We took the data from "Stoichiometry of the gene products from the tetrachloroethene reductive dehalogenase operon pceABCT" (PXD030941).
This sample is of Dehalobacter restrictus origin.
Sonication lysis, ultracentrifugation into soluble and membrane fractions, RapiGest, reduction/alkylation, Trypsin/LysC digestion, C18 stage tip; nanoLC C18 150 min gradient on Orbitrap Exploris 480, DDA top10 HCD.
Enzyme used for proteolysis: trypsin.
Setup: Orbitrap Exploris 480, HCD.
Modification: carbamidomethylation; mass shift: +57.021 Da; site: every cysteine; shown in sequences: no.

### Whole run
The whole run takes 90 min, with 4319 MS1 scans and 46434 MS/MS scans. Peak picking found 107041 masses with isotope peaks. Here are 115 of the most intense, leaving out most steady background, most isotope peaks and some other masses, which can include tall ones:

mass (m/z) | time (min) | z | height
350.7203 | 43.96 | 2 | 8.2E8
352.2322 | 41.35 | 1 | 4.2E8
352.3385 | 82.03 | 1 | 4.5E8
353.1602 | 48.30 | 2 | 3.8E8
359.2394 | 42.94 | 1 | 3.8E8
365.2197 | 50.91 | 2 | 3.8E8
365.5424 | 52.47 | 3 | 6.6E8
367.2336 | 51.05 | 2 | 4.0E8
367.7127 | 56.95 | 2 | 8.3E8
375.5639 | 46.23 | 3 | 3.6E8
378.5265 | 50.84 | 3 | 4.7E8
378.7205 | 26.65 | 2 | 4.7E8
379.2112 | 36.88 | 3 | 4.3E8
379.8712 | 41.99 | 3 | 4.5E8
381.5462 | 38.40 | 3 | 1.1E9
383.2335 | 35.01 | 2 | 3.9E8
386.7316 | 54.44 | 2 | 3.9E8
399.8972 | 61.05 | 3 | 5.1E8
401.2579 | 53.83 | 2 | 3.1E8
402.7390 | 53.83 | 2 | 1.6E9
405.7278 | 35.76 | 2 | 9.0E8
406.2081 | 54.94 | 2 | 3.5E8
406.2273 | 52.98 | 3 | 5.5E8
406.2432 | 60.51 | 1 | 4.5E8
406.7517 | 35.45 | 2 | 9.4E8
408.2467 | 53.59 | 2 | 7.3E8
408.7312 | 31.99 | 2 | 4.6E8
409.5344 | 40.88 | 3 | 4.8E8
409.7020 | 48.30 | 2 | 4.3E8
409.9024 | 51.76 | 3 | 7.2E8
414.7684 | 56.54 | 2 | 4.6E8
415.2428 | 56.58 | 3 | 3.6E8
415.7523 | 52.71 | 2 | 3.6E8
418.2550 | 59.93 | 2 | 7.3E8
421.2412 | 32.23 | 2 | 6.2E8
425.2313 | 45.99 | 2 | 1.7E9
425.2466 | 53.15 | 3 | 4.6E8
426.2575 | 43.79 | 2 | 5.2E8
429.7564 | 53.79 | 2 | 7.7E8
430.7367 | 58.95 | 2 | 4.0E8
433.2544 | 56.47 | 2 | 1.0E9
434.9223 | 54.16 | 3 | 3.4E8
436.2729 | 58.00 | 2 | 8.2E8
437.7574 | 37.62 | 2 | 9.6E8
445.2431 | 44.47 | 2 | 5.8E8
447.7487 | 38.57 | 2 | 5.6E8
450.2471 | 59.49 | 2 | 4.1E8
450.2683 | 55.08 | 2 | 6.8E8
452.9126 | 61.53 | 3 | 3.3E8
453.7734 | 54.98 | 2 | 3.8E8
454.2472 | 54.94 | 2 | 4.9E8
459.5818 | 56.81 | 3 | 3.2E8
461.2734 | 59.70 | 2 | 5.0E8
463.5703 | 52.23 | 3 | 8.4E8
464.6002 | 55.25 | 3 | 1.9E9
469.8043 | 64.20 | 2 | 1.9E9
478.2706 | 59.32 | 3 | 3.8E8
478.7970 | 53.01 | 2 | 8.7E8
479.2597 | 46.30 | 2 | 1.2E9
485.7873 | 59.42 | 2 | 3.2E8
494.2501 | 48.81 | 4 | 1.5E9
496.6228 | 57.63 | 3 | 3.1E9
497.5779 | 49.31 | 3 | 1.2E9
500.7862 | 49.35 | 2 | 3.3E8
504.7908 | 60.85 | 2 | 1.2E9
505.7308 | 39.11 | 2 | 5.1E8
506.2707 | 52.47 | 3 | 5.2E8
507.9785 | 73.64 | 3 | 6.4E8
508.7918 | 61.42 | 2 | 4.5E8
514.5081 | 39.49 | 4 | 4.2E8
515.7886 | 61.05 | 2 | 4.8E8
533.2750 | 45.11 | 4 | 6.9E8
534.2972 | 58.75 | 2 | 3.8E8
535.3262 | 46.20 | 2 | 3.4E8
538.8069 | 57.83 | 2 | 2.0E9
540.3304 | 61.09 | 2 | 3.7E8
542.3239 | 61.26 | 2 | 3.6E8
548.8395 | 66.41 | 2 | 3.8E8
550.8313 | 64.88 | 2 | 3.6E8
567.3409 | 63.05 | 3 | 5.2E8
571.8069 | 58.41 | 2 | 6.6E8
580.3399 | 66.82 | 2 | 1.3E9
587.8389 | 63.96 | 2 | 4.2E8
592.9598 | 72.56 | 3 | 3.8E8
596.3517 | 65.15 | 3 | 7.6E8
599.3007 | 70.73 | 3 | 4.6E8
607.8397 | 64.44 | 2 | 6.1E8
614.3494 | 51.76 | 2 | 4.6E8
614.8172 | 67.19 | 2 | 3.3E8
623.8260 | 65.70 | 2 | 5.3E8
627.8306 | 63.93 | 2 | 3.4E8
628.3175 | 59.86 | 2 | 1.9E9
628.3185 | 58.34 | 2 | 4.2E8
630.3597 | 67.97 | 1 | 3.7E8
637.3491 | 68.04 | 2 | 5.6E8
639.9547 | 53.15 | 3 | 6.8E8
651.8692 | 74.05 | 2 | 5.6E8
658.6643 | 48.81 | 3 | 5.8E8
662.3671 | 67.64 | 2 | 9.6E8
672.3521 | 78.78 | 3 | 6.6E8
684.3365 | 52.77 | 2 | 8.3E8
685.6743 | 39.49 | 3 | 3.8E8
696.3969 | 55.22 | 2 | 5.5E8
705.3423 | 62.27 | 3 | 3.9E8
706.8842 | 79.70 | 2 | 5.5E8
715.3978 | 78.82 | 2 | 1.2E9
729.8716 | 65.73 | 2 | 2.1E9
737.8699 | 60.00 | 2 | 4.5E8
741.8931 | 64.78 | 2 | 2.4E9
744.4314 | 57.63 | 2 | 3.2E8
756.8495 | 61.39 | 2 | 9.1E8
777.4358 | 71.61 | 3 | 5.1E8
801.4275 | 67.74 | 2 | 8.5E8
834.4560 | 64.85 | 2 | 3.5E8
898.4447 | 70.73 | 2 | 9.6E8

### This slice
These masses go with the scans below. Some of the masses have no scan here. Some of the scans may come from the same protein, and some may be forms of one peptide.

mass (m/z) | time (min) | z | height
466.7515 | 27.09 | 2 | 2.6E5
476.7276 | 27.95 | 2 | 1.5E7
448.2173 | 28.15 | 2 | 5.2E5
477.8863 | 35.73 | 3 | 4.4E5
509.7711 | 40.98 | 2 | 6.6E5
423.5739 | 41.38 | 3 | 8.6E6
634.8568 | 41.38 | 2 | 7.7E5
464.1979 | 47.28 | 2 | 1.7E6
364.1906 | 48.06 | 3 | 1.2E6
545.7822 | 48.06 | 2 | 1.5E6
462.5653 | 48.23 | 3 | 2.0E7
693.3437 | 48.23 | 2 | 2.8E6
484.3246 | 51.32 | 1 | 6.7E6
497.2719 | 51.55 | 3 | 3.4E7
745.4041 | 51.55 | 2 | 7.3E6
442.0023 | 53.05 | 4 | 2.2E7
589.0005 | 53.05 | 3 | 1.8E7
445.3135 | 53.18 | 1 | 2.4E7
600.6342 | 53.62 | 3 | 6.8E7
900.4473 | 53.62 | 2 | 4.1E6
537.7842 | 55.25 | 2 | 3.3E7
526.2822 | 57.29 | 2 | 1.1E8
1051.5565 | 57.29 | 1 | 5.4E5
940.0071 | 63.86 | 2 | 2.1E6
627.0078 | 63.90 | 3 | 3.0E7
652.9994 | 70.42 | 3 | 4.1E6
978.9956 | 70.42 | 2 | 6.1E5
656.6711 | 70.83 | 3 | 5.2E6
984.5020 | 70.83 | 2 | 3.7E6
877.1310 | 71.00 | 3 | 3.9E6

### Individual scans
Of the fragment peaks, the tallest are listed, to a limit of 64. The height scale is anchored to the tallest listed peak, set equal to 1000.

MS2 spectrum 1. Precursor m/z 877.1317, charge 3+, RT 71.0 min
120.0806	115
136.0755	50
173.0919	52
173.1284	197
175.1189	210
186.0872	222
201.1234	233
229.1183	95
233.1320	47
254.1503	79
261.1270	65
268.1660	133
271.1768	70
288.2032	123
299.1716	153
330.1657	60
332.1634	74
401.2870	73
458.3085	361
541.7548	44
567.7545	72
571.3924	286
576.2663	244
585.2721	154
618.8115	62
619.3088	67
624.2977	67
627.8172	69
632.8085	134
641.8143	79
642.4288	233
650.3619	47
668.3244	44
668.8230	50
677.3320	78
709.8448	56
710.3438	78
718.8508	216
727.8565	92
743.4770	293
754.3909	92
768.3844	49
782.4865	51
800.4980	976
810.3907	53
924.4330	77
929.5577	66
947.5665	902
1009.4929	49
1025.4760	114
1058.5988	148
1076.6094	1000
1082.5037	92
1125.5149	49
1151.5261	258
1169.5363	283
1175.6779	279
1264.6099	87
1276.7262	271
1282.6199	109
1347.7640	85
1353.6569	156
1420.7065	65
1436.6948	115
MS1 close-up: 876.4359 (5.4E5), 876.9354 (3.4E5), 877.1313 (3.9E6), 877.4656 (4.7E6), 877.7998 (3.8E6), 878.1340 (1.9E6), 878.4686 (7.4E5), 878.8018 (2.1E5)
Proposed peptide: ANILTHCNTGSLATVEFGTALGIIR
Conf.: confident
Assignments: 120.0806 (F immonium), 173.0919 (internal AT), 173.1284 (internal SL-CO), 175.1189 (y(1)), 186.0872 (b(2)), 201.1234 (internal SL), 229.1183 (internal VE), 271.1768 (a(3)), 288.2032 (y(2)), 299.1716 (b(3)), 330.1657 (internal TVE), 401.2870 (y(3)), 458.3085 (y(4)), 541.7548 (b(10)^2), 571.3924 (y(5)), 576.2663 (b(11)-H2O^2), 585.2721 (b(11)^2), 632.8085 (b(12)-H2O^2), 641.8143 (b(12)^2), 642.4288 (y(6)), 650.3619 (b(6)), 668.3244 (b(13)-H2O^2), 668.8230 (b(13)-NH3^2), 677.3320 (b(13)^2), 718.8508 (b(14)-H2O^2), 727.8565 (b(14)^2), 743.4770 (y(7)), 768.3844 (b(15)-H2O^2), 782.4865 (y(8)-H2O), 800.4980 (y(8)), 810.3907 (b(7)), 924.4330 (b(8)), 929.5577 (y(9)-H2O), 947.5665 (y(9)), 1025.4760 (b(9)), 1058.5988 (y(10)-H2O), 1076.6094 (y(10)), 1082.5037 (b(10)), 1151.5261 (b(11)-H2O), 1169.5363 (b(11)), 1175.6779 (y(11)), 1264.6099 (b(12)-H2O), 1276.7262 (y(12)), 1282.6199 (b(12)), 1347.7640 (y(13)), 1353.6569 (b(13)), 1436.6948 (b(14)-H2O)

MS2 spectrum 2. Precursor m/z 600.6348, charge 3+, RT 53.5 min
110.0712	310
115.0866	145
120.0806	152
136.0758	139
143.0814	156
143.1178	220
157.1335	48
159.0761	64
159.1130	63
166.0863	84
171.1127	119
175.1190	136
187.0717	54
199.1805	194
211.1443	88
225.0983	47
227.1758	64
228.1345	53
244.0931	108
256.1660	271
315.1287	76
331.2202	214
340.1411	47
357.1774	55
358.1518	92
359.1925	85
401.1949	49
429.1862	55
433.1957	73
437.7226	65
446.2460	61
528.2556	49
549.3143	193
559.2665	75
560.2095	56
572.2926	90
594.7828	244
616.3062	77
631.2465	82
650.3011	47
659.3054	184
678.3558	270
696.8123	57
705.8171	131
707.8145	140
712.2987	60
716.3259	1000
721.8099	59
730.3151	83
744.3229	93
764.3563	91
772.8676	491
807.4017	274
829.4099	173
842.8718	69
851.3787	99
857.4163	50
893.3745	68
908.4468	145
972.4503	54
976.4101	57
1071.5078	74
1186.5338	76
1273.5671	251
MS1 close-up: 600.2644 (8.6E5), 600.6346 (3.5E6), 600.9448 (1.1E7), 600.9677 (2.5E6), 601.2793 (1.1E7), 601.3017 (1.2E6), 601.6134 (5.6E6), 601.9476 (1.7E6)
Proposed peptide: AALINEANEIAEDDRR
Conf.: confident
Assignments: 115.0866 (a(2)), 143.0814 (b(2)), 175.1190 (y(1)), 199.1805 (internal LI-CO), 227.1758 (internal LI), 228.1345 (internal IN), 244.0931 (internal NE), 256.1660 (b(3)), 315.1287 (internal NEA), 331.2202 (y(2)), 357.1774 (internal INE), 437.7226 (y(7)^2), 446.2460 (y(3)), 559.2665 (y(9)^2), 594.7828 (y(10)^2), 650.3011 (y(11)-H2O^2), 659.3054 (y(11)^2), 707.8145 (y(12)-NH3^2), 716.3259 (y(12)^2), 744.3229 (y(6)-NH3), 764.3563 (y(13)-NH3^2), 772.8676 (y(13)^2), 829.4099 (y(14)^2), 857.4163 (y(7)-NH3), 908.4468 (b(9)-H2O)

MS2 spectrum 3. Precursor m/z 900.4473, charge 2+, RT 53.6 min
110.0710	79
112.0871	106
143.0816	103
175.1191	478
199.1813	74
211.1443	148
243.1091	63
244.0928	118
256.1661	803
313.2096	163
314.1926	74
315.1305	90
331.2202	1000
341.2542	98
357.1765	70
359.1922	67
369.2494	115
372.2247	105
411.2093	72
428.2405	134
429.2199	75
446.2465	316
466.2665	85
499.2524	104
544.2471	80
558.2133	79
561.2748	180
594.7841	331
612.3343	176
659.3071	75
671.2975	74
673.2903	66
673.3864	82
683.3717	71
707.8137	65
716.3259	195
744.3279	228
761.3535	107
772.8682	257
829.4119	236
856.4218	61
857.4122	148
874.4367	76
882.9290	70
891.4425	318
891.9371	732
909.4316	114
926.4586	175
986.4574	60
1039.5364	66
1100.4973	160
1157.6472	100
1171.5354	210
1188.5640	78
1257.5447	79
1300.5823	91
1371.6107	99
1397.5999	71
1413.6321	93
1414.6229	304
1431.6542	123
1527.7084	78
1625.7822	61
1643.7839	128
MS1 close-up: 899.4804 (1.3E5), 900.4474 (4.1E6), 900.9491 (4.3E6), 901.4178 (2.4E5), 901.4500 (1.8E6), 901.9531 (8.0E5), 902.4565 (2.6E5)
The same neutral mass as scan 2, at another charge and at about the same time. Shared peaks include that scan's y(1), y(2), y(3), y(10)^2, y(11)^2, y(12)^2, y(13)^2 and y(14)^2.
Proposed peptide: AALINEANEIAEDDRR
Conf.: confident
Assignments: 112.0871 (R-NH3 immonium), 143.0816 (b(2)), 175.1191 (y(1)), 244.0928 (internal NE), 256.1661 (b(3)), 313.2096 (y(2)-H2O), 314.1926 (y(2)-NH3), 315.1305 (internal NEA), 331.2202 (y(2)), 341.2542 (a(4)), 357.1765 (internal INE), 369.2494 (b(4)), 428.2405 (y(3)-H2O), 429.2199 (y(3)-NH3), 446.2465 (y(3)), 466.2665 (b(5)-NH3), 544.2471 (y(4)-NH3), 561.2748 (y(4)), 594.7841 (y(10)^2), 612.3343 (b(6)), 659.3071 (y(11)^2), 673.2903 (y(5)-NH3), 683.3717 (b(7)), 707.8137 (y(12)-NH3^2), 716.3259 (y(12)^2), 744.3279 (y(6)-NH3), 761.3535 (y(6)), 772.8682 (y(13)^2), 829.4119 (y(14)^2), 856.4218 (y(7)-H2O), 857.4122 (y(7)-NH3), 874.4367 (y(7)), 891.4425 (precursor-H2O^2), 891.9371 (precursor-NH3^2), 909.4316 (b(9)-NH3), 926.4586 (b(9)), 986.4574 (y(8)-NH3), 1039.5364 (b(10)), 1100.4973 (y(9)-NH3), 1171.5354 (y(10)-NH3), 1188.5640 (y(10)), 1300.5823 (y(11)-NH3), 1413.6321 (y(12)-H2O), 1414.6229 (y(12)-NH3), 1431.6542 (y(12)), 1527.7084 (y(13)-NH3), 1625.7822 (b(15))

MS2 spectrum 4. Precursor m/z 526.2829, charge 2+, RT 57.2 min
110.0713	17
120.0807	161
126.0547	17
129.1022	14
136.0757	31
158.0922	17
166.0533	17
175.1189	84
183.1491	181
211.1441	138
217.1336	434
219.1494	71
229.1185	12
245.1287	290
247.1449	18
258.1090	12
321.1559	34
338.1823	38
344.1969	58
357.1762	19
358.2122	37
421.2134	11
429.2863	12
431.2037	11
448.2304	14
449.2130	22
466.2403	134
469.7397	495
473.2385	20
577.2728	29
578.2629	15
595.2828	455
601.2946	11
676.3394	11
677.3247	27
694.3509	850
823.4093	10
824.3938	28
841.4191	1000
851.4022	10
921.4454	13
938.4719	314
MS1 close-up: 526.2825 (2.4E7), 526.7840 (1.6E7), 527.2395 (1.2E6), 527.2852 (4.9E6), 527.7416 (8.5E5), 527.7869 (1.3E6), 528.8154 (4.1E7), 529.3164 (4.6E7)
Proposed peptide: LPFVEQYR
Conf.: confident
Assignments: 120.0807 (F immonium), 136.0757 (Y immonium), 158.0922 (y(1)-NH3), 175.1189 (y(1)), 183.1491 (a(2)), 211.1441 (b(2)), 217.1336 (internal PF-CO), 219.1494 (internal FV-CO), 229.1185 (internal VE), 245.1287 (internal PF), 247.1449 (internal FV), 258.1090 (internal EQ), 321.1559 (y(2)-NH3), 338.1823 (y(2)), 344.1969 (internal PFV), 357.1762 (internal VEQ), 358.2122 (b(3)), 421.2134 (y(6)^2), 448.2304 (y(3)-H2O), 449.2130 (y(3)-NH3), 466.2403 (y(3)), 469.7397 (y(7)^2), 473.2385 (internal PFVE), 577.2728 (y(4)-H2O), 595.2828 (y(4)), 601.2946 (internal PFVEQ), 676.3394 (y(5)-H2O), 677.3247 (y(5)-NH3), 694.3509 (y(5)), 823.4093 (y(6)-H2O), 824.3938 (y(6)-NH3), 841.4191 (y(6)), 921.4454 (y(7)-NH3), 938.4719 (y(7))

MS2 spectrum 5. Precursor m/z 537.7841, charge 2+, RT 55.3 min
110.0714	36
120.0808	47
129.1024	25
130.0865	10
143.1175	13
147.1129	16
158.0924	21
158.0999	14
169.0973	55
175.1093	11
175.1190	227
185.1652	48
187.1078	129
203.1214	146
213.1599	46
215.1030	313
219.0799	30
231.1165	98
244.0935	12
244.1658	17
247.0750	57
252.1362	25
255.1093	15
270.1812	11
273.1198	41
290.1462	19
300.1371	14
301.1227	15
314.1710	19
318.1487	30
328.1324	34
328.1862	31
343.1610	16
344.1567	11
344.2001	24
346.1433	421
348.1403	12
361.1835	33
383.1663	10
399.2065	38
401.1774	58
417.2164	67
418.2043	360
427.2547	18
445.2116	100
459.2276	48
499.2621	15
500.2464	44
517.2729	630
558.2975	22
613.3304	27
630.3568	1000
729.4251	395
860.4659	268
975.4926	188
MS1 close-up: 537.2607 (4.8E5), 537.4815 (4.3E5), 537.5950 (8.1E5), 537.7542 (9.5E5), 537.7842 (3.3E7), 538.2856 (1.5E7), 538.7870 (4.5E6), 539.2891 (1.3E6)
Proposed peptide: VDMVIVGADR
Conf.: confident
Assignments: 158.0924 (y(1)-NH3), 175.1190 (y(1)), 185.1652 (internal VI-CO), 187.1078 (a(2)), 203.1214 (internal MV-CO), 213.1599 (internal VI), 215.1030 (b(2)), 219.0799 (internal DM-CO), 231.1165 (internal MV), 244.0935 (internal GAD), 247.0750 (internal DM), 270.1812 (internal IVG), 273.1198 (y(2)-NH3), 290.1462 (y(2)), 318.1487 (a(3)), 328.1324 (b(3)-H2O), 343.1610 (internal VGAD), 344.1567 (y(3)-NH3), 344.2001 (internal MVI), 346.1433 (b(3)), 361.1835 (y(3)), 401.1774 (y(4)-NH3), 417.2164 (a(4)), 418.2043 (y(4)), 445.2116 (b(4)), 459.2276 (internal DMVI), 499.2621 (y(5)-H2O), 500.2464 (y(5)-NH3), 517.2729 (y(5)), 558.2975 (b(5)), 613.3304 (y(6)-NH3), 630.3568 (y(6)), 729.4251 (y(7)), 860.4659 (y(8)), 975.4926 (y(9))

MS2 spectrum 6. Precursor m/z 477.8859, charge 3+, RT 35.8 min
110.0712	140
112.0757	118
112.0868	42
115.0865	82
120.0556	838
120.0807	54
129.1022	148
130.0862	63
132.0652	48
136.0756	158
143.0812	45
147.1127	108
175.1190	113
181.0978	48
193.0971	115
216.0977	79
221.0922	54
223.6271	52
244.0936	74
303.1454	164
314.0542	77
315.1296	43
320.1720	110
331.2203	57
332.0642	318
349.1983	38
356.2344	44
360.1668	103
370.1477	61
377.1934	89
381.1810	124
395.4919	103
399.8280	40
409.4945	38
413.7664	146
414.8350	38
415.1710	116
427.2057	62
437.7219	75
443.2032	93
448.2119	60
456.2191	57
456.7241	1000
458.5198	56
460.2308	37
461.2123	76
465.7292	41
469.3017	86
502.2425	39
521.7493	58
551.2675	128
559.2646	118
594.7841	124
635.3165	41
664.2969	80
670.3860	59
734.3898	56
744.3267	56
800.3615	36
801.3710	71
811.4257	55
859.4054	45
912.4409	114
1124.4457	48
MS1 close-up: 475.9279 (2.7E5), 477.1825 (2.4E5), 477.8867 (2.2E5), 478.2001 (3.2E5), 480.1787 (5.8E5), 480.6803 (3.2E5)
Compared with scan 3, this peptide measures about 368.24 Da lighter. Recurring here: scan 3's y(1), y(2) and y(10)^2. Shifted by that mass: that scan's b(6) to 244.0936 (b(2) here), b(7) to 315.1296 (b(3) here).
Proposed peptide: NEANEIAEDDRR
Conf.: probable
Assignments: 112.0868 (R-NH3 immonium), 175.1190 (y(1)), 216.0977 (a(2)), 223.6271 (y(3)^2), 244.0936 (b(2)), 315.1296 (b(3)), 331.2203 (y(2)), 381.1810 (y(6)^2), 437.7219 (y(7)^2), 502.2425 (y(8)^2), 559.2646 (y(9)^2), 594.7841 (y(10)^2), 744.3267 (y(6)-NH3)

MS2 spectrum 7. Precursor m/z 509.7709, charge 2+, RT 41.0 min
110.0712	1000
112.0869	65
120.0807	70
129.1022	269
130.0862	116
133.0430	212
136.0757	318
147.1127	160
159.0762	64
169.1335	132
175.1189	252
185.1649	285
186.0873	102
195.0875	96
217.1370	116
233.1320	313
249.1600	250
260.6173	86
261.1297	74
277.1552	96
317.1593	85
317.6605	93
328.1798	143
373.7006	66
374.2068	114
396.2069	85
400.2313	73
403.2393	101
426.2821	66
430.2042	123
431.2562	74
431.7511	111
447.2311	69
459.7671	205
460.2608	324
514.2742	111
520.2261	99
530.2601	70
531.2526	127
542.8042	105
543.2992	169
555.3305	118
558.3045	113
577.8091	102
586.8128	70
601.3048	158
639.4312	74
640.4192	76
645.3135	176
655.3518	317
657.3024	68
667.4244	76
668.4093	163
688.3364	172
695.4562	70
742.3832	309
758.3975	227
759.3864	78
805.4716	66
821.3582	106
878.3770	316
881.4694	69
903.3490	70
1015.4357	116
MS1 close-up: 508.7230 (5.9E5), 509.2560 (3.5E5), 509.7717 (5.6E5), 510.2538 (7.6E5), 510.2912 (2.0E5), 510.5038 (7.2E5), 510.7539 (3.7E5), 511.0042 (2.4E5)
Proposed peptide: LYSPGTPQR
Conf.: confident
Assignments: 112.0869 (R-NH3 immonium), 136.0757 (Y immonium), 175.1189 (y(1)), 249.1600 (a(2)), 277.1552 (b(2)), 328.1798 (y(6)^2), 400.2313 (y(3)), 558.3045 (y(5)), 601.3048 (b(6)-H2O), 655.3518 (y(6)), 742.3832 (y(7))

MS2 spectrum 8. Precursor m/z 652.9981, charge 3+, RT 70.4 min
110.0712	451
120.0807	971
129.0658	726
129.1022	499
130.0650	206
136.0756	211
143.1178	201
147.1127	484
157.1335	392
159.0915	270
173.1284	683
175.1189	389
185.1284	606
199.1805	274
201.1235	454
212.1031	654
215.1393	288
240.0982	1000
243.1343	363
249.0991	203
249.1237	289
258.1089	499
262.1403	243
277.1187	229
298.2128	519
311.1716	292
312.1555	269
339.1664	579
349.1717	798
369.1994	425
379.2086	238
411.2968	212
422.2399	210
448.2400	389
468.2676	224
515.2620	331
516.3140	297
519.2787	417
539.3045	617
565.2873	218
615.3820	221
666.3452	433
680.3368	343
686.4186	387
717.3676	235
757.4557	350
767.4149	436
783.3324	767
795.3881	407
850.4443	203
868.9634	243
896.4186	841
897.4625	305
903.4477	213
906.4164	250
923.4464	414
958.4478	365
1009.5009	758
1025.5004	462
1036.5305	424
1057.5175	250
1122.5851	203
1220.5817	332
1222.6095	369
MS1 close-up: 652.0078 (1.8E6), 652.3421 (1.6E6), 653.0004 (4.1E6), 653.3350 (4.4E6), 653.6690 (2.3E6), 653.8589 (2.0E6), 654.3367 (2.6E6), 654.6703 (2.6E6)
Proposed peptide: EQVLQHWIQEFAVSDK
Conf.: confident
Assignments: 110.0712 (H immonium), 120.0807 (F immonium), 129.1022 (y(1)-H2O), 147.1127 (y(1)), 159.0915 (W immonium), 240.0982 (b(2)-H2O), 258.1089 (b(2)), 262.1403 (y(2)), 339.1664 (b(3)-H2O), 349.1717 (y(3)), 379.2086 (internal LQH), 448.2400 (y(4)), 519.2787 (y(5)), 565.2873 (internal LQHW), 666.3452 (y(6)), 680.3368 (y(11)^2), 717.3676 (b(6)-H2O), 795.3881 (y(7)), 850.4443 (y(14)^2), 903.4477 (b(7)-H2O), 906.4164 (y(8)-NH3), 923.4464 (y(8)), 1036.5305 (y(9)), 1222.6095 (y(10))

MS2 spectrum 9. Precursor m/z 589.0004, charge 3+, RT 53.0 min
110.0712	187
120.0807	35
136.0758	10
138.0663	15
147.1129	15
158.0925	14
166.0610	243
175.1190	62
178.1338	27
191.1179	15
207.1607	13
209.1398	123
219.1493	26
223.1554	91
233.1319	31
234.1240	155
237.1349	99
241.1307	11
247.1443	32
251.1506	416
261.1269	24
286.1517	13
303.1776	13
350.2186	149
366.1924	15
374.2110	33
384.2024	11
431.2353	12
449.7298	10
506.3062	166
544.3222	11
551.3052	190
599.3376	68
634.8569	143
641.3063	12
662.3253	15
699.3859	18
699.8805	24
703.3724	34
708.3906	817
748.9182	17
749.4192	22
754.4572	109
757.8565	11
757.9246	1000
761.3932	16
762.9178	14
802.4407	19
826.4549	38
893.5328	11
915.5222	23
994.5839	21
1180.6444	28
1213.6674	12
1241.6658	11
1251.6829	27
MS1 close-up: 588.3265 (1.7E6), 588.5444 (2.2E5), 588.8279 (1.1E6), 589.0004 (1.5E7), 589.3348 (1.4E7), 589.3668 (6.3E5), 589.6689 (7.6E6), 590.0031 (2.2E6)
Proposed peptide: IHVFAGETRPLLQGAR
Conf.: confident
Assignments: 110.0712 (H immonium), 120.0807 (F immonium), 158.0925 (y(1)-NH3), 175.1190 (y(1)), 209.1398 (internal HV-CO), 219.1493 (internal VF-CO), 223.1554 (a(2)), 237.1349 (internal HV), 247.1443 (internal VF), 251.1506 (b(2)), 286.1517 (y(3)-NH3), 303.1776 (y(3)), 350.2186 (b(3)), 384.2024 (internal HVF), 431.2353 (y(4)), 506.3062 (y(9)^2), 544.3222 (y(5)), 551.3052 (y(15)^3), 599.3376 (y(11)^2), 634.8569 (y(12)^2), 699.3859 (y(13)-H2O^2), 699.8805 (y(13)-NH3^2), 708.3906 (y(13)^2), 748.9182 (y(14)-H2O^2), 749.4192 (y(14)-NH3^2), 754.4572 (y(7)), 757.9246 (y(14)^2), 826.4549 (y(15)^2), 893.5328 (y(8)-NH3), 994.5839 (y(9)-NH3), 1180.6444 (y(11)-NH3), 1251.6829 (y(12)-NH3)
Looks chimeric with: M(ox)ILVIGGGSQGK (2+, m/z 588.33): 147.1129 (y(1)), 261.1269 (b(2)), 374.2110 (b(3)), 703.3724 (y(8)), 802.4407 (y(9)), 915.5222 (y(10))

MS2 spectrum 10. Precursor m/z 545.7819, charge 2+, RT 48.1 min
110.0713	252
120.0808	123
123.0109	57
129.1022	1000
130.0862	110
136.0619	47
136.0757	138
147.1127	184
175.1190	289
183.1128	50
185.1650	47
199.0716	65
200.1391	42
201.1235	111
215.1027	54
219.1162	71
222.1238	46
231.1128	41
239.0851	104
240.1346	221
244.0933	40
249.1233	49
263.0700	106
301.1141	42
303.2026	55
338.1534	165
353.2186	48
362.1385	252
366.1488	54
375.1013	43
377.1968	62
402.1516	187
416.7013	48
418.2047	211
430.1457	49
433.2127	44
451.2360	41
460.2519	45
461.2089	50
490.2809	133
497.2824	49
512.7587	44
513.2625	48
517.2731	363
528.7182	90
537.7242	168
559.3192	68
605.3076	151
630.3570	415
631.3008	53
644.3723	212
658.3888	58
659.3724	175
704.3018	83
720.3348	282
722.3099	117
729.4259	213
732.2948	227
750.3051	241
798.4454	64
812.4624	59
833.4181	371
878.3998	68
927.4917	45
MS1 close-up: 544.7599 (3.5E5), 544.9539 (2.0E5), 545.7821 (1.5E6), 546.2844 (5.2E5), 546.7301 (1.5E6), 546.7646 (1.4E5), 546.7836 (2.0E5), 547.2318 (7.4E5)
Against scan 5, the neutral mass is about 16.00 Da heavier. Shared peaks include scan 5's b(2), y(1), y(4), y(5), y(6) and y(7). Moved by the same mass: that scan's b(3) to 362.1385, b(4) to 461.2089.
Proposed peptide: VDM(ox)VIVGADR
Conf.: confident
Assignments: 175.1190 (y(1)), 215.1027 (b(2)), 244.0933 (internal GAD), 362.1385 (b(3)), 418.2047 (y(4)), 433.2127 (a(4)), 461.2089 (b(4)), 517.2731 (y(5)), 630.3570 (y(6)), 729.4259 (y(7)), 812.4624 (y(8)-CH4SO), 927.4917 (y(9)-CH4SO)

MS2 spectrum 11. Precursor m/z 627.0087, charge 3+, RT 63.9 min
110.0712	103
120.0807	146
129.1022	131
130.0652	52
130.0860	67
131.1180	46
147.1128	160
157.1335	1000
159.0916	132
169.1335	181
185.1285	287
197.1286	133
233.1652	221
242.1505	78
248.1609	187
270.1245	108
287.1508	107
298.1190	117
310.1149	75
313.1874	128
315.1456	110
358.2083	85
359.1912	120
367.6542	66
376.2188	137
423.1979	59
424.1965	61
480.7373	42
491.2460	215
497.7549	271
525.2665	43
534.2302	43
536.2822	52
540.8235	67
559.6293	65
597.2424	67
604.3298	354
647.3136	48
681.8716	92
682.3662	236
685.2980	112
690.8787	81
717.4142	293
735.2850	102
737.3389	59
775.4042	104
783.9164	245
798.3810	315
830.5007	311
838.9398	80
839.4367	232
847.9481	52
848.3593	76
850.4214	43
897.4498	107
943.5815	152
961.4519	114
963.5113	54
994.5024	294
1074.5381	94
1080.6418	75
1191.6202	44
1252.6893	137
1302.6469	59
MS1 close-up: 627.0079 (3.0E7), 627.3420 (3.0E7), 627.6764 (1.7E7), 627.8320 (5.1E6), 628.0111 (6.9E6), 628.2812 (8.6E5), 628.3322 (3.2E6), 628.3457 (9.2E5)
Proposed peptide: ALQWQGDHLLILDQTK
Conf.: confident
Assignments: 110.0712 (H immonium), 129.1022 (y(1)-H2O), 130.0860 (y(1)-NH3), 147.1128 (y(1)), 157.1335 (a(2)), 159.0916 (W immonium), 185.1285 (b(2)), 242.1505 (internal LQ), 248.1609 (y(2)), 287.1508 (internal QW-CO), 310.1149 (internal GDH), 313.1874 (b(3)), 315.1456 (internal QW), 358.2083 (y(3)-H2O), 359.1912 (y(3)-NH3), 376.2188 (y(3)), 423.1979 (internal GDHL), 491.2460 (y(4)), 525.2665 (b(9)^2), 540.8235 (y(9)^2), 604.3298 (y(5)), 681.8716 (y(12)-H2O^2), 682.3662 (y(12)-NH3^2), 690.8787 (y(12)^2), 717.4142 (y(6)), 775.4042 (y(13)-NH3^2), 783.9164 (y(13)^2), 830.5007 (y(7)), 838.9398 (y(14)-H2O^2), 839.4367 (y(14)-NH3^2), 847.9481 (y(14)^2), 943.5815 (y(8)), 1080.6418 (y(9)), 1252.6893 (y(11))
Looks chimeric with: FIPVLCGSSFK (2+, m/z 627.83): 685.2980 (y(6)), 798.3810 (y(7)), 897.4498 (y(8)), 994.5024 (y(9))

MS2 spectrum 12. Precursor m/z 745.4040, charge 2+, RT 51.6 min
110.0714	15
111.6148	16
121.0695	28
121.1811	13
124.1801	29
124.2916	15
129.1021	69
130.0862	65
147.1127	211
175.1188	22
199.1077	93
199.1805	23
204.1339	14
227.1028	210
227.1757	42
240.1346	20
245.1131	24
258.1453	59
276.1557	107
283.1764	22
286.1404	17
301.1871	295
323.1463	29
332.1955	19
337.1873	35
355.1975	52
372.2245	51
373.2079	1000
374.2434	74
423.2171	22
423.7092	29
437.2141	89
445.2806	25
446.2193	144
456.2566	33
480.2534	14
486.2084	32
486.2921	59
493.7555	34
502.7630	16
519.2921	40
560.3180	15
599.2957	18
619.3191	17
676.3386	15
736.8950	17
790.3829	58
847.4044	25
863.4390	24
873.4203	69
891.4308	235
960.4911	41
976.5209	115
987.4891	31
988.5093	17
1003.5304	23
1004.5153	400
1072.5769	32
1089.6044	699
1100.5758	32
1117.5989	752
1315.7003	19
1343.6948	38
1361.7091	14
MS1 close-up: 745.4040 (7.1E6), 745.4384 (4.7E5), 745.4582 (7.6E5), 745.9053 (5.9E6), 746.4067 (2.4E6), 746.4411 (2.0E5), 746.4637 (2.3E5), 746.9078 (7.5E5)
Proposed peptide: RIGEYGNTLIPEK
Conf.: confident
Assignments: 129.1021 (y(1)-H2O), 130.0862 (y(1)-NH3), 147.1127 (y(1)), 199.1077 (internal PE-CO), 199.1805 (internal LI-CO), 227.1028 (internal PE), 227.1757 (internal LI), 258.1453 (y(2)-H2O), 276.1557 (y(2)), 355.1975 (y(3)-H2O), 373.2079 (y(3)), 437.2141 (b(8)-H2O^2), 446.2193 (b(8)^2), 456.2566 (b(4)), 486.2921 (y(4)), 493.7555 (b(9)-H2O^2), 502.7630 (b(9)^2), 619.3191 (b(5)), 676.3386 (b(6)), 736.8950 (precursor-NH3^2), 790.3829 (b(7)), 863.4390 (a(8)), 873.4203 (b(8)-H2O), 891.4308 (b(8)), 976.5209 (a(9)), 987.4891 (b(9)-NH3), 1004.5153 (b(9)), 1089.6044 (a(10)), 1100.5758 (b(10)-NH3), 1117.5989 (b(10)), 1315.7003 (a(12)), 1343.6948 (b(12))

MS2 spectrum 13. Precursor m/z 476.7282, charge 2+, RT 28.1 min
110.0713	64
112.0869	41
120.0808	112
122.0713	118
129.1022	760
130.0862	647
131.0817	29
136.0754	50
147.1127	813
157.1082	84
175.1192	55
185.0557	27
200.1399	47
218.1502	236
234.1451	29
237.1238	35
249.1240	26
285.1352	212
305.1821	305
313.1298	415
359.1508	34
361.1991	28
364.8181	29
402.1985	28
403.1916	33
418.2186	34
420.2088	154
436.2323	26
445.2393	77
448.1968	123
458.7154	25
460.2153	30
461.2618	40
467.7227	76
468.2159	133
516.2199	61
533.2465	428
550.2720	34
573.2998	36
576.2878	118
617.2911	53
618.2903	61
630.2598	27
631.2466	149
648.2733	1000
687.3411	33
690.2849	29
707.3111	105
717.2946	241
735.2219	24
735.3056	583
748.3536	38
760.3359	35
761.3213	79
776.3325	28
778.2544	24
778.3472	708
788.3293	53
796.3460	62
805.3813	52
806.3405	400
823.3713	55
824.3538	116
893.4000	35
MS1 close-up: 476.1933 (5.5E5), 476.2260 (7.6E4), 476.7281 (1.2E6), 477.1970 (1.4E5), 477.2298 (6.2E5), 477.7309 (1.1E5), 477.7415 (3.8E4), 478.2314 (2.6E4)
Proposed peptide: RFGGDDSAK
Conf.: confident
Assignments: 112.0869 (R-NH3 immonium), 120.0808 (F immonium), 129.1022 (y(1)-H2O), 130.0862 (y(1)-NH3), 147.1127 (y(1)), 200.1399 (y(2)-H2O), 218.1502 (y(2)), 305.1821 (y(3)), 359.1508 (b(7)-H2O^2), 361.1991 (b(3)), 402.1985 (y(4)-H2O), 418.2186 (b(4)), 420.2088 (y(4)), 467.7227 (precursor-H2O^2), 468.2159 (precursor-NH3^2), 516.2199 (b(5)-NH3), 533.2465 (b(5)), 630.2598 (b(6)-H2O), 631.2466 (b(6)-NH3), 648.2733 (b(6)), 707.3111 (a(7)), 717.2946 (b(7)-H2O), 735.3056 (b(7)), 778.3472 (a(8)), 788.3293 (b(8)-H2O), 796.3460 (y(8)), 806.3405 (b(8))

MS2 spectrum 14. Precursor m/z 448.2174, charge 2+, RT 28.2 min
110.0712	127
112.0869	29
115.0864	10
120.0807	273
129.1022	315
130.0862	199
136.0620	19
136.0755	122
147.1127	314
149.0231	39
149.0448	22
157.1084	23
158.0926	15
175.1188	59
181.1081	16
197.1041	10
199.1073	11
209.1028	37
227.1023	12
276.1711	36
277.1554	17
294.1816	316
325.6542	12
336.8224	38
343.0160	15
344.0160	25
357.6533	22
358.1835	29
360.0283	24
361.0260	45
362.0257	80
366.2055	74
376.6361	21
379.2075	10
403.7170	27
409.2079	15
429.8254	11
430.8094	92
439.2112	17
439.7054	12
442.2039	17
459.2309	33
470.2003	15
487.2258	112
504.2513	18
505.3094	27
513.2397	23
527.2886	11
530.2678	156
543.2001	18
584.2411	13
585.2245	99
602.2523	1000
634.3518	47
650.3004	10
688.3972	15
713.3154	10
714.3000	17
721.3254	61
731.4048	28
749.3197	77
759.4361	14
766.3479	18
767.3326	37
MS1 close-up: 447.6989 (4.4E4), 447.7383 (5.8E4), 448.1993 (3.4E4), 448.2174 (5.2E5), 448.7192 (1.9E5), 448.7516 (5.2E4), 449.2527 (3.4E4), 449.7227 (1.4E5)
Proposed peptide: RGSGEDFK
Conf.: probable
Assignments: 112.0869 (R-NH3 immonium), 120.0807 (F immonium), 129.1022 (y(1)-H2O), 130.0862 (y(1)-NH3), 147.1127 (y(1)), 197.1041 (b(2)-NH3), 276.1711 (y(2)-H2O), 277.1554 (y(2)-NH3), 294.1816 (y(2)), 358.1835 (b(4)), 409.2079 (y(3)), 439.2112 (precursor-H2O^2), 439.7054 (precursor-NH3^2), 459.2309 (a(5)), 470.2003 (b(5)-NH3), 487.2258 (b(5)), 584.2411 (b(6)-H2O), 585.2245 (b(6)-NH3), 602.2523 (b(6)), 721.3254 (a(7)), 749.3197 (b(7))

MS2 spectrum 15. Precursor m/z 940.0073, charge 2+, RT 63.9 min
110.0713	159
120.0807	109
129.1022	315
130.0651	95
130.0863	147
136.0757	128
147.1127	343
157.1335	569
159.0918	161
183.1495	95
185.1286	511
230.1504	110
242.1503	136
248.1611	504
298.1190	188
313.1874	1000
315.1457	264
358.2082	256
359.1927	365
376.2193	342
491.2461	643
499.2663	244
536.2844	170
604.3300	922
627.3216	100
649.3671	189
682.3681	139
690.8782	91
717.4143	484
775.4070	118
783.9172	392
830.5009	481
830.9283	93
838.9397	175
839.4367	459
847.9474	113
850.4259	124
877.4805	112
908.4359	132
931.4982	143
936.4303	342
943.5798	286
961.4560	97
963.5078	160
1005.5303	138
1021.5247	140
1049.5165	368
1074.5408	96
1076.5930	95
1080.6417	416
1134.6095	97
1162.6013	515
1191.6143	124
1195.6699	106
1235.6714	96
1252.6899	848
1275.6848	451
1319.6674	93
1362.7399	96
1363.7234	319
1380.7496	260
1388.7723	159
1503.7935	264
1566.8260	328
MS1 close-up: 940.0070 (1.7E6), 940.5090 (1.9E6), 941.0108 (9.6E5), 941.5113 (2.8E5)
Same neutral mass as scan 11, in a different charge state and at about the same time. Shared peaks include that scan's y(6), y(7), y(8), y(9), y(11), y(12)^2, y(13)^2 and y(14)^2.
Proposed peptide: ALQWQGDHLLILDQTK
Conf.: confident
Assignments: 110.0713 (H immonium), 129.1022 (y(1)-H2O), 130.0863 (y(1)-NH3), 147.1127 (y(1)), 157.1335 (a(2)), 159.0918 (W immonium), 185.1286 (b(2)), 230.1504 (y(2)-H2O), 242.1503 (internal LQ), 248.1611 (y(2)), 313.1874 (b(3)), 315.1457 (internal QW), 358.2082 (y(3)-H2O), 359.1927 (y(3)-NH3), 376.2193 (y(3)), 491.2461 (y(4)), 499.2663 (b(4)), 604.3300 (y(5)), 627.3216 (b(5)), 682.3681 (y(12)-NH3^2), 690.8782 (y(12)^2), 717.4143 (y(6)), 775.4070 (y(13)-NH3^2), 783.9172 (y(13)^2), 830.5009 (y(7)), 838.9397 (y(14)-H2O^2), 839.4367 (y(14)-NH3^2), 847.9474 (y(14)^2), 908.4359 (a(8)), 931.4982 (precursor-NH3^2), 936.4303 (b(8)), 943.5798 (y(8)), 1021.5247 (a(9)), 1049.5165 (b(9)), 1080.6417 (y(9)), 1134.6095 (a(10)), 1162.6013 (b(10)), 1195.6699 (y(10)), 1235.6714 (y(11)-NH3), 1252.6899 (y(11)), 1275.6848 (b(11)), 1362.7399 (y(12)-H2O), 1363.7234 (y(12)-NH3), 1380.7496 (y(12)), 1388.7723 (b(12)), 1503.7935 (b(13)), 1566.8260 (y(13))

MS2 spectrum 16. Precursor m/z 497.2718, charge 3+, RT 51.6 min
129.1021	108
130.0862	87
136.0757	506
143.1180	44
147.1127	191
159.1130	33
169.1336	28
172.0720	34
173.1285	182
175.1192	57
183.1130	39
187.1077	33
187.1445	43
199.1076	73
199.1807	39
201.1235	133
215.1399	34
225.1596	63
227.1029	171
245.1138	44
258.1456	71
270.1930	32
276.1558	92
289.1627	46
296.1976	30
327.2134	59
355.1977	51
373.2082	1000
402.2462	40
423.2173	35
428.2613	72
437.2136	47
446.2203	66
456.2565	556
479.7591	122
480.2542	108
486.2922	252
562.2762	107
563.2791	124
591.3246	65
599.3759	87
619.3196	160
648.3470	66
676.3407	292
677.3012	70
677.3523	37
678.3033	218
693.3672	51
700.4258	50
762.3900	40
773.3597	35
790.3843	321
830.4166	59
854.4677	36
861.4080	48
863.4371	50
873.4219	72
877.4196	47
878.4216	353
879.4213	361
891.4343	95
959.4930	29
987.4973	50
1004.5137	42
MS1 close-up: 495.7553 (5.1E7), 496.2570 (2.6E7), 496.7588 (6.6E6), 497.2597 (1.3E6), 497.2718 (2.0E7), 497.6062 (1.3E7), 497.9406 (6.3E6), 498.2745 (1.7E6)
Same neutral mass as scan 12, in a different charge state and at about the same time. Shared peaks include that scan's b(7), b(8), b(8)^2, b(9), y(1), y(2), y(3) and y(4).
Proposed peptide: RIGEYGNTLIPEK
Conf.: confident
Assignments: 129.1021 (y(1)-H2O), 130.0862 (y(1)-NH3), 136.0757 (Y immonium), 147.1127 (y(1)), 172.0720 (internal GN), 187.1077 (y(3)^2), 187.1445 (internal TL-CO), 199.1076 (internal PE-CO), 215.1399 (internal TL), 227.1029 (internal PE), 258.1456 (y(2)-H2O), 270.1930 (b(2)), 276.1558 (y(2)), 327.2134 (b(3)), 355.1977 (y(3)-H2O), 373.2082 (y(3)), 428.2613 (a(4)), 437.2136 (b(8)-H2O^2), 446.2203 (b(8)^2), 456.2565 (b(4)), 486.2922 (y(4)), 591.3246 (a(5)), 599.3759 (y(5)), 619.3196 (b(5)), 648.3470 (a(6)), 676.3407 (b(6)), 700.4258 (y(6)), 762.3900 (a(7)), 773.3597 (b(7)-NH3), 790.3843 (b(7)), 854.4677 (y(8)-NH3), 863.4371 (a(8)), 873.4219 (b(8)-H2O), 891.4343 (b(8)), 987.4973 (b(9)-NH3), 1004.5137 (b(9))

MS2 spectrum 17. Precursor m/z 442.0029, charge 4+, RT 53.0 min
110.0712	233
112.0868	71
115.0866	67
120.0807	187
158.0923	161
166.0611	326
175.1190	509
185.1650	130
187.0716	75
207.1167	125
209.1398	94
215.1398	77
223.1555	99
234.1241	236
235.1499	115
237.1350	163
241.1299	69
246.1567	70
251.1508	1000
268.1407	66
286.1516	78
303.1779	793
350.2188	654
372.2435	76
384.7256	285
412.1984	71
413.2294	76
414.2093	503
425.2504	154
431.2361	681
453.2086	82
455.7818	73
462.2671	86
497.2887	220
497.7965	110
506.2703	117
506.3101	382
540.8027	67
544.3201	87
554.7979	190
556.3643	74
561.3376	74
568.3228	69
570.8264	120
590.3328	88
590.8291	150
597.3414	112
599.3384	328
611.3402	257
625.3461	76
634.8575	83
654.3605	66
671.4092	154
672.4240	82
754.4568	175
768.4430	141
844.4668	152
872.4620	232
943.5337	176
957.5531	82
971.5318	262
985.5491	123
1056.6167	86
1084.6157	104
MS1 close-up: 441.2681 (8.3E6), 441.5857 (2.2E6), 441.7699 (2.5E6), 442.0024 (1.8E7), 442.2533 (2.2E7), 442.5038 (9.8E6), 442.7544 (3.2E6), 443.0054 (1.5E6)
The same neutral mass as scan 9, in a different charge state and at about the same time. Recurring here: that scan's y(1), y(3), y(4), y(5), y(7), y(9)^2, y(11)^2 and y(12)^2.
Proposed peptide: IHVFAGETRPLLQGAR
Conf.: confident
Assignments: 110.0712 (H immonium), 112.0868 (R-NH3 immonium), 120.0807 (F immonium), 158.0923 (y(1)-NH3), 175.1190 (y(1)), 187.0716 (internal GE), 209.1398 (internal HV-CO), 223.1555 (a(2)), 237.1350 (internal HV), 246.1567 (y(2)), 251.1508 (b(2)), 286.1516 (y(3)-NH3), 303.1779 (y(3)), 350.2188 (b(3)), 414.2093 (y(4)-NH3), 431.2361 (y(4)), 455.7818 (y(8)^2), 497.2887 (b(4)), 497.7965 (y(9)-NH3^2), 506.2703 (b(9)^2), 506.3101 (y(9)^2), 544.3201 (y(5)), 554.7979 (b(10)^2), 568.3228 (b(5)), 570.8264 (y(10)^2), 590.3328 (y(11)-H2O^2), 590.8291 (y(11)-NH3^2), 599.3384 (y(11)^2), 611.3402 (b(11)^2), 625.3461 (b(6)), 634.8575 (y(12)^2), 754.4568 (y(7))

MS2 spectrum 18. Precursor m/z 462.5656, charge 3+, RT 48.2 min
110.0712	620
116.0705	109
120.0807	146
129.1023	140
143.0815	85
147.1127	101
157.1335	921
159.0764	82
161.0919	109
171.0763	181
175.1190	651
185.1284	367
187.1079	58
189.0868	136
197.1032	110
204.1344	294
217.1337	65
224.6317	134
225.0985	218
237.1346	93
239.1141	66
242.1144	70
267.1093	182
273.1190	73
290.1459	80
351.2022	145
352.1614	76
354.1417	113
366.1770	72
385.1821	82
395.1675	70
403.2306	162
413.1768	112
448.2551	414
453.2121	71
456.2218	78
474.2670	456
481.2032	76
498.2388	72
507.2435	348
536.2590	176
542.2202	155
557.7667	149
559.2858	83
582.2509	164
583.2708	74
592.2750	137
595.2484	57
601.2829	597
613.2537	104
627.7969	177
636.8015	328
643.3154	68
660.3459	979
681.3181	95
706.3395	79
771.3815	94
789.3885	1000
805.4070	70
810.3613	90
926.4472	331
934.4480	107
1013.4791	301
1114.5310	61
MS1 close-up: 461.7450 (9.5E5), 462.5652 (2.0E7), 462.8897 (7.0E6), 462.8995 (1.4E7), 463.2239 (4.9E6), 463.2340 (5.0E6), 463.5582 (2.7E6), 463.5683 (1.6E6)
Proposed peptide: LASTSHEWALDR
Conf.: confident
Assignments: 110.0712 (H immonium), 157.1335 (a(2)), 159.0764 (internal AS), 161.0919 (internal ST-CO), 171.0763 (internal ST-H2O), 175.1190 (y(1)), 185.1284 (b(2)), 189.0868 (internal ST), 197.1032 (internal SH-CO), 225.0985 (internal SH), 239.1141 (internal HE-CO), 267.1093 (internal HE), 273.1190 (y(2)-NH3), 290.1459 (y(2)), 354.1417 (internal SHE), 403.2306 (y(3)), 413.1768 (internal STSH), 474.2670 (y(4)), 498.2388 (y(8)-H2O^2), 507.2435 (y(8)^2), 557.7667 (y(9)^2), 592.2750 (y(10)-H2O^2), 601.2829 (y(10)^2), 627.7969 (y(11)-H2O^2), 636.8015 (y(11)^2), 643.3154 (y(5)-NH3), 660.3459 (y(5)), 771.3815 (y(6)-H2O), 789.3885 (y(6)), 926.4472 (y(7)), 1013.4791 (y(8)), 1114.5310 (y(9))
Looks chimeric with: TDVHEVEEPFGK (3+, m/z 462.89): 147.1127 (y(1)), 204.1344 (y(2)), 351.2022 (y(3)), 448.2551 (y(4)), 453.2121 (b(4)), 582.2509 (b(5)), 681.3181 (b(6)), 706.3395 (y(6)), 805.4070 (y(7)), 810.3613 (b(7)), 934.4480 (y(8))

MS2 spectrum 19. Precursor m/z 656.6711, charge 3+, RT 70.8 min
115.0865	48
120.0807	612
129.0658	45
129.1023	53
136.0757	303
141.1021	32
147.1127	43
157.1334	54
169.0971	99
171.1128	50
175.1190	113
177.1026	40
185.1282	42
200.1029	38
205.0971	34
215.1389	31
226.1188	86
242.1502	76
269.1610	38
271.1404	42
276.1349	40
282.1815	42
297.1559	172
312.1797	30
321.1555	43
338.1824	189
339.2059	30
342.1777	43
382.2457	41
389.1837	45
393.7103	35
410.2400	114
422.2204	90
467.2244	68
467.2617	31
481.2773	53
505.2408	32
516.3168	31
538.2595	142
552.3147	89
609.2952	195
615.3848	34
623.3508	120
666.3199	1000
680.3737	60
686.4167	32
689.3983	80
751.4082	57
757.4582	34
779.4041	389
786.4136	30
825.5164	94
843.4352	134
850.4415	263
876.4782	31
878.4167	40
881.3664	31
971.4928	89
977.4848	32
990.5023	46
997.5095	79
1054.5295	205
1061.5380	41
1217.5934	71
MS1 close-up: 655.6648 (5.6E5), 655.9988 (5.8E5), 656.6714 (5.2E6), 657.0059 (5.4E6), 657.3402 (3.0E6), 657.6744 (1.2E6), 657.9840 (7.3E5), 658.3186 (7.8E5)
Proposed peptide: GAPAIGAAAAYGFALGAAEYR
Conf.: confident
Assignments: 120.0807 (F immonium), 129.0658 (b(2)), 136.0757 (Y immonium), 141.1021 (internal AP-CO), 157.1334 (internal AI-CO), 169.0971 (internal AP), 171.1128 (internal IG), 175.1190 (y(1)), 177.1026 (internal GF-CO), 185.1282 (internal AI), 200.1029 (internal GAA), 205.0971 (internal GF), 226.1188 (b(3)), 242.1502 (internal AIG), 269.1610 (a(4)), 271.1404 (internal GAAA), 276.1349 (internal GFA), 282.1815 (internal PAI), 297.1559 (b(4)), 321.1555 (y(2)-NH3), 338.1824 (y(2)), 382.2457 (a(5)), 410.2400 (b(5)), 467.2244 (y(3)), 467.2617 (b(6)), 481.2773 (internal PAIGAA), 538.2595 (y(4)), 609.2952 (y(5)), 666.3199 (y(6)), 680.3737 (b(9)), 751.4082 (b(10)), 779.4041 (y(7)), 850.4415 (y(8)), 971.4928 (b(12)), 997.5095 (y(9)), 1054.5295 (y(10)), 1217.5934 (y(11))

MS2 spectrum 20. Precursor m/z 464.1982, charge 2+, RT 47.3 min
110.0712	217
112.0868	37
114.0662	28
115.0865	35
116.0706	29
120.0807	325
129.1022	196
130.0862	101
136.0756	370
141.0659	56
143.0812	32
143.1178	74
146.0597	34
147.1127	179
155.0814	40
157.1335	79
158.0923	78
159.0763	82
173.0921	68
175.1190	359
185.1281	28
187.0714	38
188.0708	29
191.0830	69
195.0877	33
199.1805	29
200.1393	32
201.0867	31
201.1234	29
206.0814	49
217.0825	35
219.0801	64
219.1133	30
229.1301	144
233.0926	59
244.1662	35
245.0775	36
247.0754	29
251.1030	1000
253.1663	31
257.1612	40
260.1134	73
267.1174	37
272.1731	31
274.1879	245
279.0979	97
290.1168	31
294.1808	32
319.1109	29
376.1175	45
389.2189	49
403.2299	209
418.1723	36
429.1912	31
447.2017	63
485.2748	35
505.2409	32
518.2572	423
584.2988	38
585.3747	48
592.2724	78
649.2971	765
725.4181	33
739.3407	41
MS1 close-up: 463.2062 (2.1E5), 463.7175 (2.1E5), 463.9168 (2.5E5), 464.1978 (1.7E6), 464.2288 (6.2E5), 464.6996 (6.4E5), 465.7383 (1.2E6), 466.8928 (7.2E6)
Proposed peptide: DYMDEVR
Conf.: confident
Assignments: 112.0868 (R-NH3 immonium), 136.0756 (Y immonium), 158.0923 (y(1)-NH3), 175.1190 (y(1)), 217.0825 (internal DE-CO), 219.0801 (internal MD-CO), 245.0775 (internal DE), 247.0754 (internal MD), 251.1030 (a(2)), 257.1612 (y(2)-NH3), 274.1879 (y(2)), 279.0979 (b(2)), 376.1175 (internal MDE), 403.2299 (y(3)), 518.2572 (y(4)), 649.2971 (y(5))

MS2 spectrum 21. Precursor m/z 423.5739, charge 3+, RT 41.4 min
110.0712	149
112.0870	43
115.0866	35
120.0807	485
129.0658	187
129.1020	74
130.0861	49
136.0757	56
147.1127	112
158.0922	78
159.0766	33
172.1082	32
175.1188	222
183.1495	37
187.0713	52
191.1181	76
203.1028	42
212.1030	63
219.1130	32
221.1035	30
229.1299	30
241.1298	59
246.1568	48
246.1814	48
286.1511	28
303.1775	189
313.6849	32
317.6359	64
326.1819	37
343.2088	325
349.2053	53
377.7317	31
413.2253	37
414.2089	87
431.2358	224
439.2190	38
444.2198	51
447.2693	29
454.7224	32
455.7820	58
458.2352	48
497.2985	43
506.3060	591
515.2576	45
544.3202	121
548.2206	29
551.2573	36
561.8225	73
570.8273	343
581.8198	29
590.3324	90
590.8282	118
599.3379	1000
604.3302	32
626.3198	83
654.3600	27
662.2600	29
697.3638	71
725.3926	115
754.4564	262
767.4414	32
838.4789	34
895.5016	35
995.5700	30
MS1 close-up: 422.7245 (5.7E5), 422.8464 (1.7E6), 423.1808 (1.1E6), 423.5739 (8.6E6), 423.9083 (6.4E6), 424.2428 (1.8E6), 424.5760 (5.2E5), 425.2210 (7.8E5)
Compared with scan 9, the neutral mass is about 496.28 Da lighter. Recurring here: scan 9's y(1), y(3), y(4), y(5), y(7), y(9)^2 and y(11)^2.
Proposed peptide: AGETRPLLQGAR
Conf.: confident
Assignments: 112.0870 (R-NH3 immonium), 129.0658 (b(2)), 158.0922 (y(1)-NH3), 159.0766 (internal GE-CO), 175.1188 (y(1)), 187.0713 (internal GE), 229.1299 (y(2)-NH3), 246.1568 (y(2)), 286.1511 (y(3)-NH3), 303.1775 (y(3)), 377.7317 (y(7)^2), 413.2253 (y(4)-H2O), 414.2089 (y(4)-NH3), 431.2358 (y(4)), 444.2198 (internal GETR), 447.2693 (y(8)-NH3^2), 455.7820 (y(8)^2), 497.2985 (y(9)-H2O^2), 506.3060 (y(9)^2), 515.2576 (b(5)), 544.3202 (y(5)), 561.8225 (y(10)-H2O^2), 570.8273 (y(10)^2), 590.3324 (y(11)-H2O^2), 590.8282 (y(11)-NH3^2), 599.3379 (y(11)^2), 725.3926 (b(7)), 754.4564 (y(7)), 838.4789 (b(8))

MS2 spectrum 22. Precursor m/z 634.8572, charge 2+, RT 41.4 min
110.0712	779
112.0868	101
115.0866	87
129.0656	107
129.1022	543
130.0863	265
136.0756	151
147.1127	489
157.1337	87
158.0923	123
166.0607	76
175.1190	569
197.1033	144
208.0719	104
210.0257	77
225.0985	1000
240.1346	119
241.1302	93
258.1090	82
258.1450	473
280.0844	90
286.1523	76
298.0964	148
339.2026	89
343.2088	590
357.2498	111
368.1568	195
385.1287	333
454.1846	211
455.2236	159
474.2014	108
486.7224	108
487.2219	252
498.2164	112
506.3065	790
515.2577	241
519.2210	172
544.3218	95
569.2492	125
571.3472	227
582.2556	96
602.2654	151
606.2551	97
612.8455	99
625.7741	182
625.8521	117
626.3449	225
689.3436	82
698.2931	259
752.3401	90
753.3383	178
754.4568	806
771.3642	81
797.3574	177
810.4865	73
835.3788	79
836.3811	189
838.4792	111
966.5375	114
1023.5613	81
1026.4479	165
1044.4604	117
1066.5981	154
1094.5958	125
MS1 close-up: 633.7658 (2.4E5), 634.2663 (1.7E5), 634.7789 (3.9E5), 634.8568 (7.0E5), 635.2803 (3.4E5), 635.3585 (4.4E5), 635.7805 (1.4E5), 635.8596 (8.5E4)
The same neutral mass as scan 21, in a different charge state and at about the same time. The peaks in common include scan 21's b(2), b(5), b(8), y(1), y(5), y(7) and y(9)^2.
Proposed peptide: AGETRPLLQGAR
Conf.: confident
Assignments: 112.0868 (R-NH3 immonium), 129.0656 (b(2)), 158.0923 (y(1)-NH3), 175.1190 (y(1)), 258.1090 (b(3)), 286.1523 (y(3)-NH3), 506.3065 (y(9)^2), 515.2577 (b(5)), 544.3218 (y(5)), 625.8521 (precursor-H2O^2), 626.3449 (precursor-NH3^2), 754.4568 (y(7)), 810.4865 (a(8)), 838.4792 (b(8)), 966.5375 (b(9)), 1023.5613 (b(10)), 1066.5981 (a(11)), 1094.5958 (b(11))

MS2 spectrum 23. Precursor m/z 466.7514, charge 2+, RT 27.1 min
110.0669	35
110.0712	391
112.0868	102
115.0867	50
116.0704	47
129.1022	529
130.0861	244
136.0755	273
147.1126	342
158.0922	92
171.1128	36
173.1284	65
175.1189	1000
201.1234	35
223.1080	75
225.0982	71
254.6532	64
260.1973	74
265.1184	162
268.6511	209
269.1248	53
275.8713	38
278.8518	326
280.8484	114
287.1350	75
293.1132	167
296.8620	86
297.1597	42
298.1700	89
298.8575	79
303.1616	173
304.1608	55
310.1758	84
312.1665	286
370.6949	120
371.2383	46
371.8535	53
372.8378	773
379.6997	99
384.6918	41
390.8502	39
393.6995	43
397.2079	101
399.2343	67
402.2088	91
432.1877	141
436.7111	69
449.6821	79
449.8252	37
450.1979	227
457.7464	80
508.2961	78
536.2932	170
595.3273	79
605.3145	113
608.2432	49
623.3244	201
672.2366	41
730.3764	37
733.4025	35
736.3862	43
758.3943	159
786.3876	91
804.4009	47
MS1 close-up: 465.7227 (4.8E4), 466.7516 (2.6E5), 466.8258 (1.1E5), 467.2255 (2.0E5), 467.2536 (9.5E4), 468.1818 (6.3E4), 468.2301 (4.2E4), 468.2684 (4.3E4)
Proposed peptide: REIHSYK
Conf.: likely
Assignments: 110.0712 (H immonium), 112.0868 (R-NH3 immonium), 129.1022 (y(1)-H2O), 130.0861 (y(1)-NH3), 136.0755 (Y immonium), 147.1126 (y(1)), 268.6511 (b(4)^2), 269.1248 (b(2)-NH3), 303.1616 (b(5)-H2O^2), 310.1758 (y(2)), 312.1665 (b(5)^2), 371.2383 (a(3)), 384.6918 (b(6)-H2O^2), 393.6995 (b(6)^2), 397.2079 (y(3)), 399.2343 (b(3)), 457.7464 (precursor-H2O^2), 508.2961 (a(4)), 536.2932 (b(4)), 595.3273 (a(5)), 605.3145 (b(5)-H2O), 623.3244 (b(5)), 758.3943 (a(6)), 786.3876 (b(6))

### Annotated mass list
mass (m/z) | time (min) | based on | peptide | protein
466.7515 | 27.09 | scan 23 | REIHSYK (uncertain) | mtnA, if the peptide is right
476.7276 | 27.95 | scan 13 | RFGGDDSAK | nusB
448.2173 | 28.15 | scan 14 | RGSGEDFK | mtnA
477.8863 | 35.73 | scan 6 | NEANEIAEDDRR | mtnA
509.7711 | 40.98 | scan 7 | LYSPGTPQR | nusB
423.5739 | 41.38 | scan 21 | AGETRPLLQGAR | mtnA
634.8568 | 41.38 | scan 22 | AGETRPLLQGAR | mtnA
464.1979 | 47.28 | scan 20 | DYMDEVR | mtnA
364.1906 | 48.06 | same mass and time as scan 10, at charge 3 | VDM(ox)VIVGADR | mtnA
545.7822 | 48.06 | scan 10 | VDM(ox)VIVGADR | mtnA
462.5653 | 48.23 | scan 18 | LASTSHEWALDR | nusB
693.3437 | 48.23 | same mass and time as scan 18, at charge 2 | LASTSHEWALDR | nusB
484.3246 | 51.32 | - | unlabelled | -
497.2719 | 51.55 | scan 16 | RIGEYGNTLIPEK | mtnA
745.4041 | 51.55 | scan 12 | RIGEYGNTLIPEK | mtnA
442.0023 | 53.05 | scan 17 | IHVFAGETRPLLQGAR | mtnA
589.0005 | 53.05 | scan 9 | IHVFAGETRPLLQGAR | mtnA
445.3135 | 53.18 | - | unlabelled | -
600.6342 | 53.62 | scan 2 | AALINEANEIAEDDRR | mtnA
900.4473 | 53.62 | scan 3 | AALINEANEIAEDDRR | mtnA
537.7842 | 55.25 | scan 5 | VDMVIVGADR | mtnA
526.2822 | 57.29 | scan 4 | LPFVEQYR | mtnA
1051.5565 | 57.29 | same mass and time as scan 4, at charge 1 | LPFVEQYR | mtnA
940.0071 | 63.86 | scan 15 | ALQWQGDHLLILDQTK | mtnA
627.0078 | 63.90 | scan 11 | ALQWQGDHLLILDQTK | mtnA
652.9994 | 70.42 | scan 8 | EQVLQHWIQEFAVSDK | nusB
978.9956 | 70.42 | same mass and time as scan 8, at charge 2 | EQVLQHWIQEFAVSDK | nusB
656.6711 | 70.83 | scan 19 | GAPAIGAAAAYGFALGAAEYR | mtnA
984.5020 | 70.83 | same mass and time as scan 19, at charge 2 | GAPAIGAAAAYGFALGAAEYR | mtnA
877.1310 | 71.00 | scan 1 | ANILTHCNTGSLATVEFGTALGIIR | mtnA

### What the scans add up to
- Scans 1, 2, 3, 4, 5, 6, 9, 10, 11, 12, 14, 15, 16, 17, 19, 20, 21 and 22: 12 peptides of Methylthioribose-1-phosphate isomerase (mtnA, A0A857DII7). These scans cover residues 3-26, 45-79, 117-132, 136-173, 182-197 and 227-236 of its 344 residues. Scan 23 may belong here too.
- Scans 7, 8, 13 and 18: 4 peptides of Transcription antitermination protein NusB (nusB, A0A857DIT0). These scans cover residues 31-46, 69-80, 97-105 and 117-125 of its 140 residues.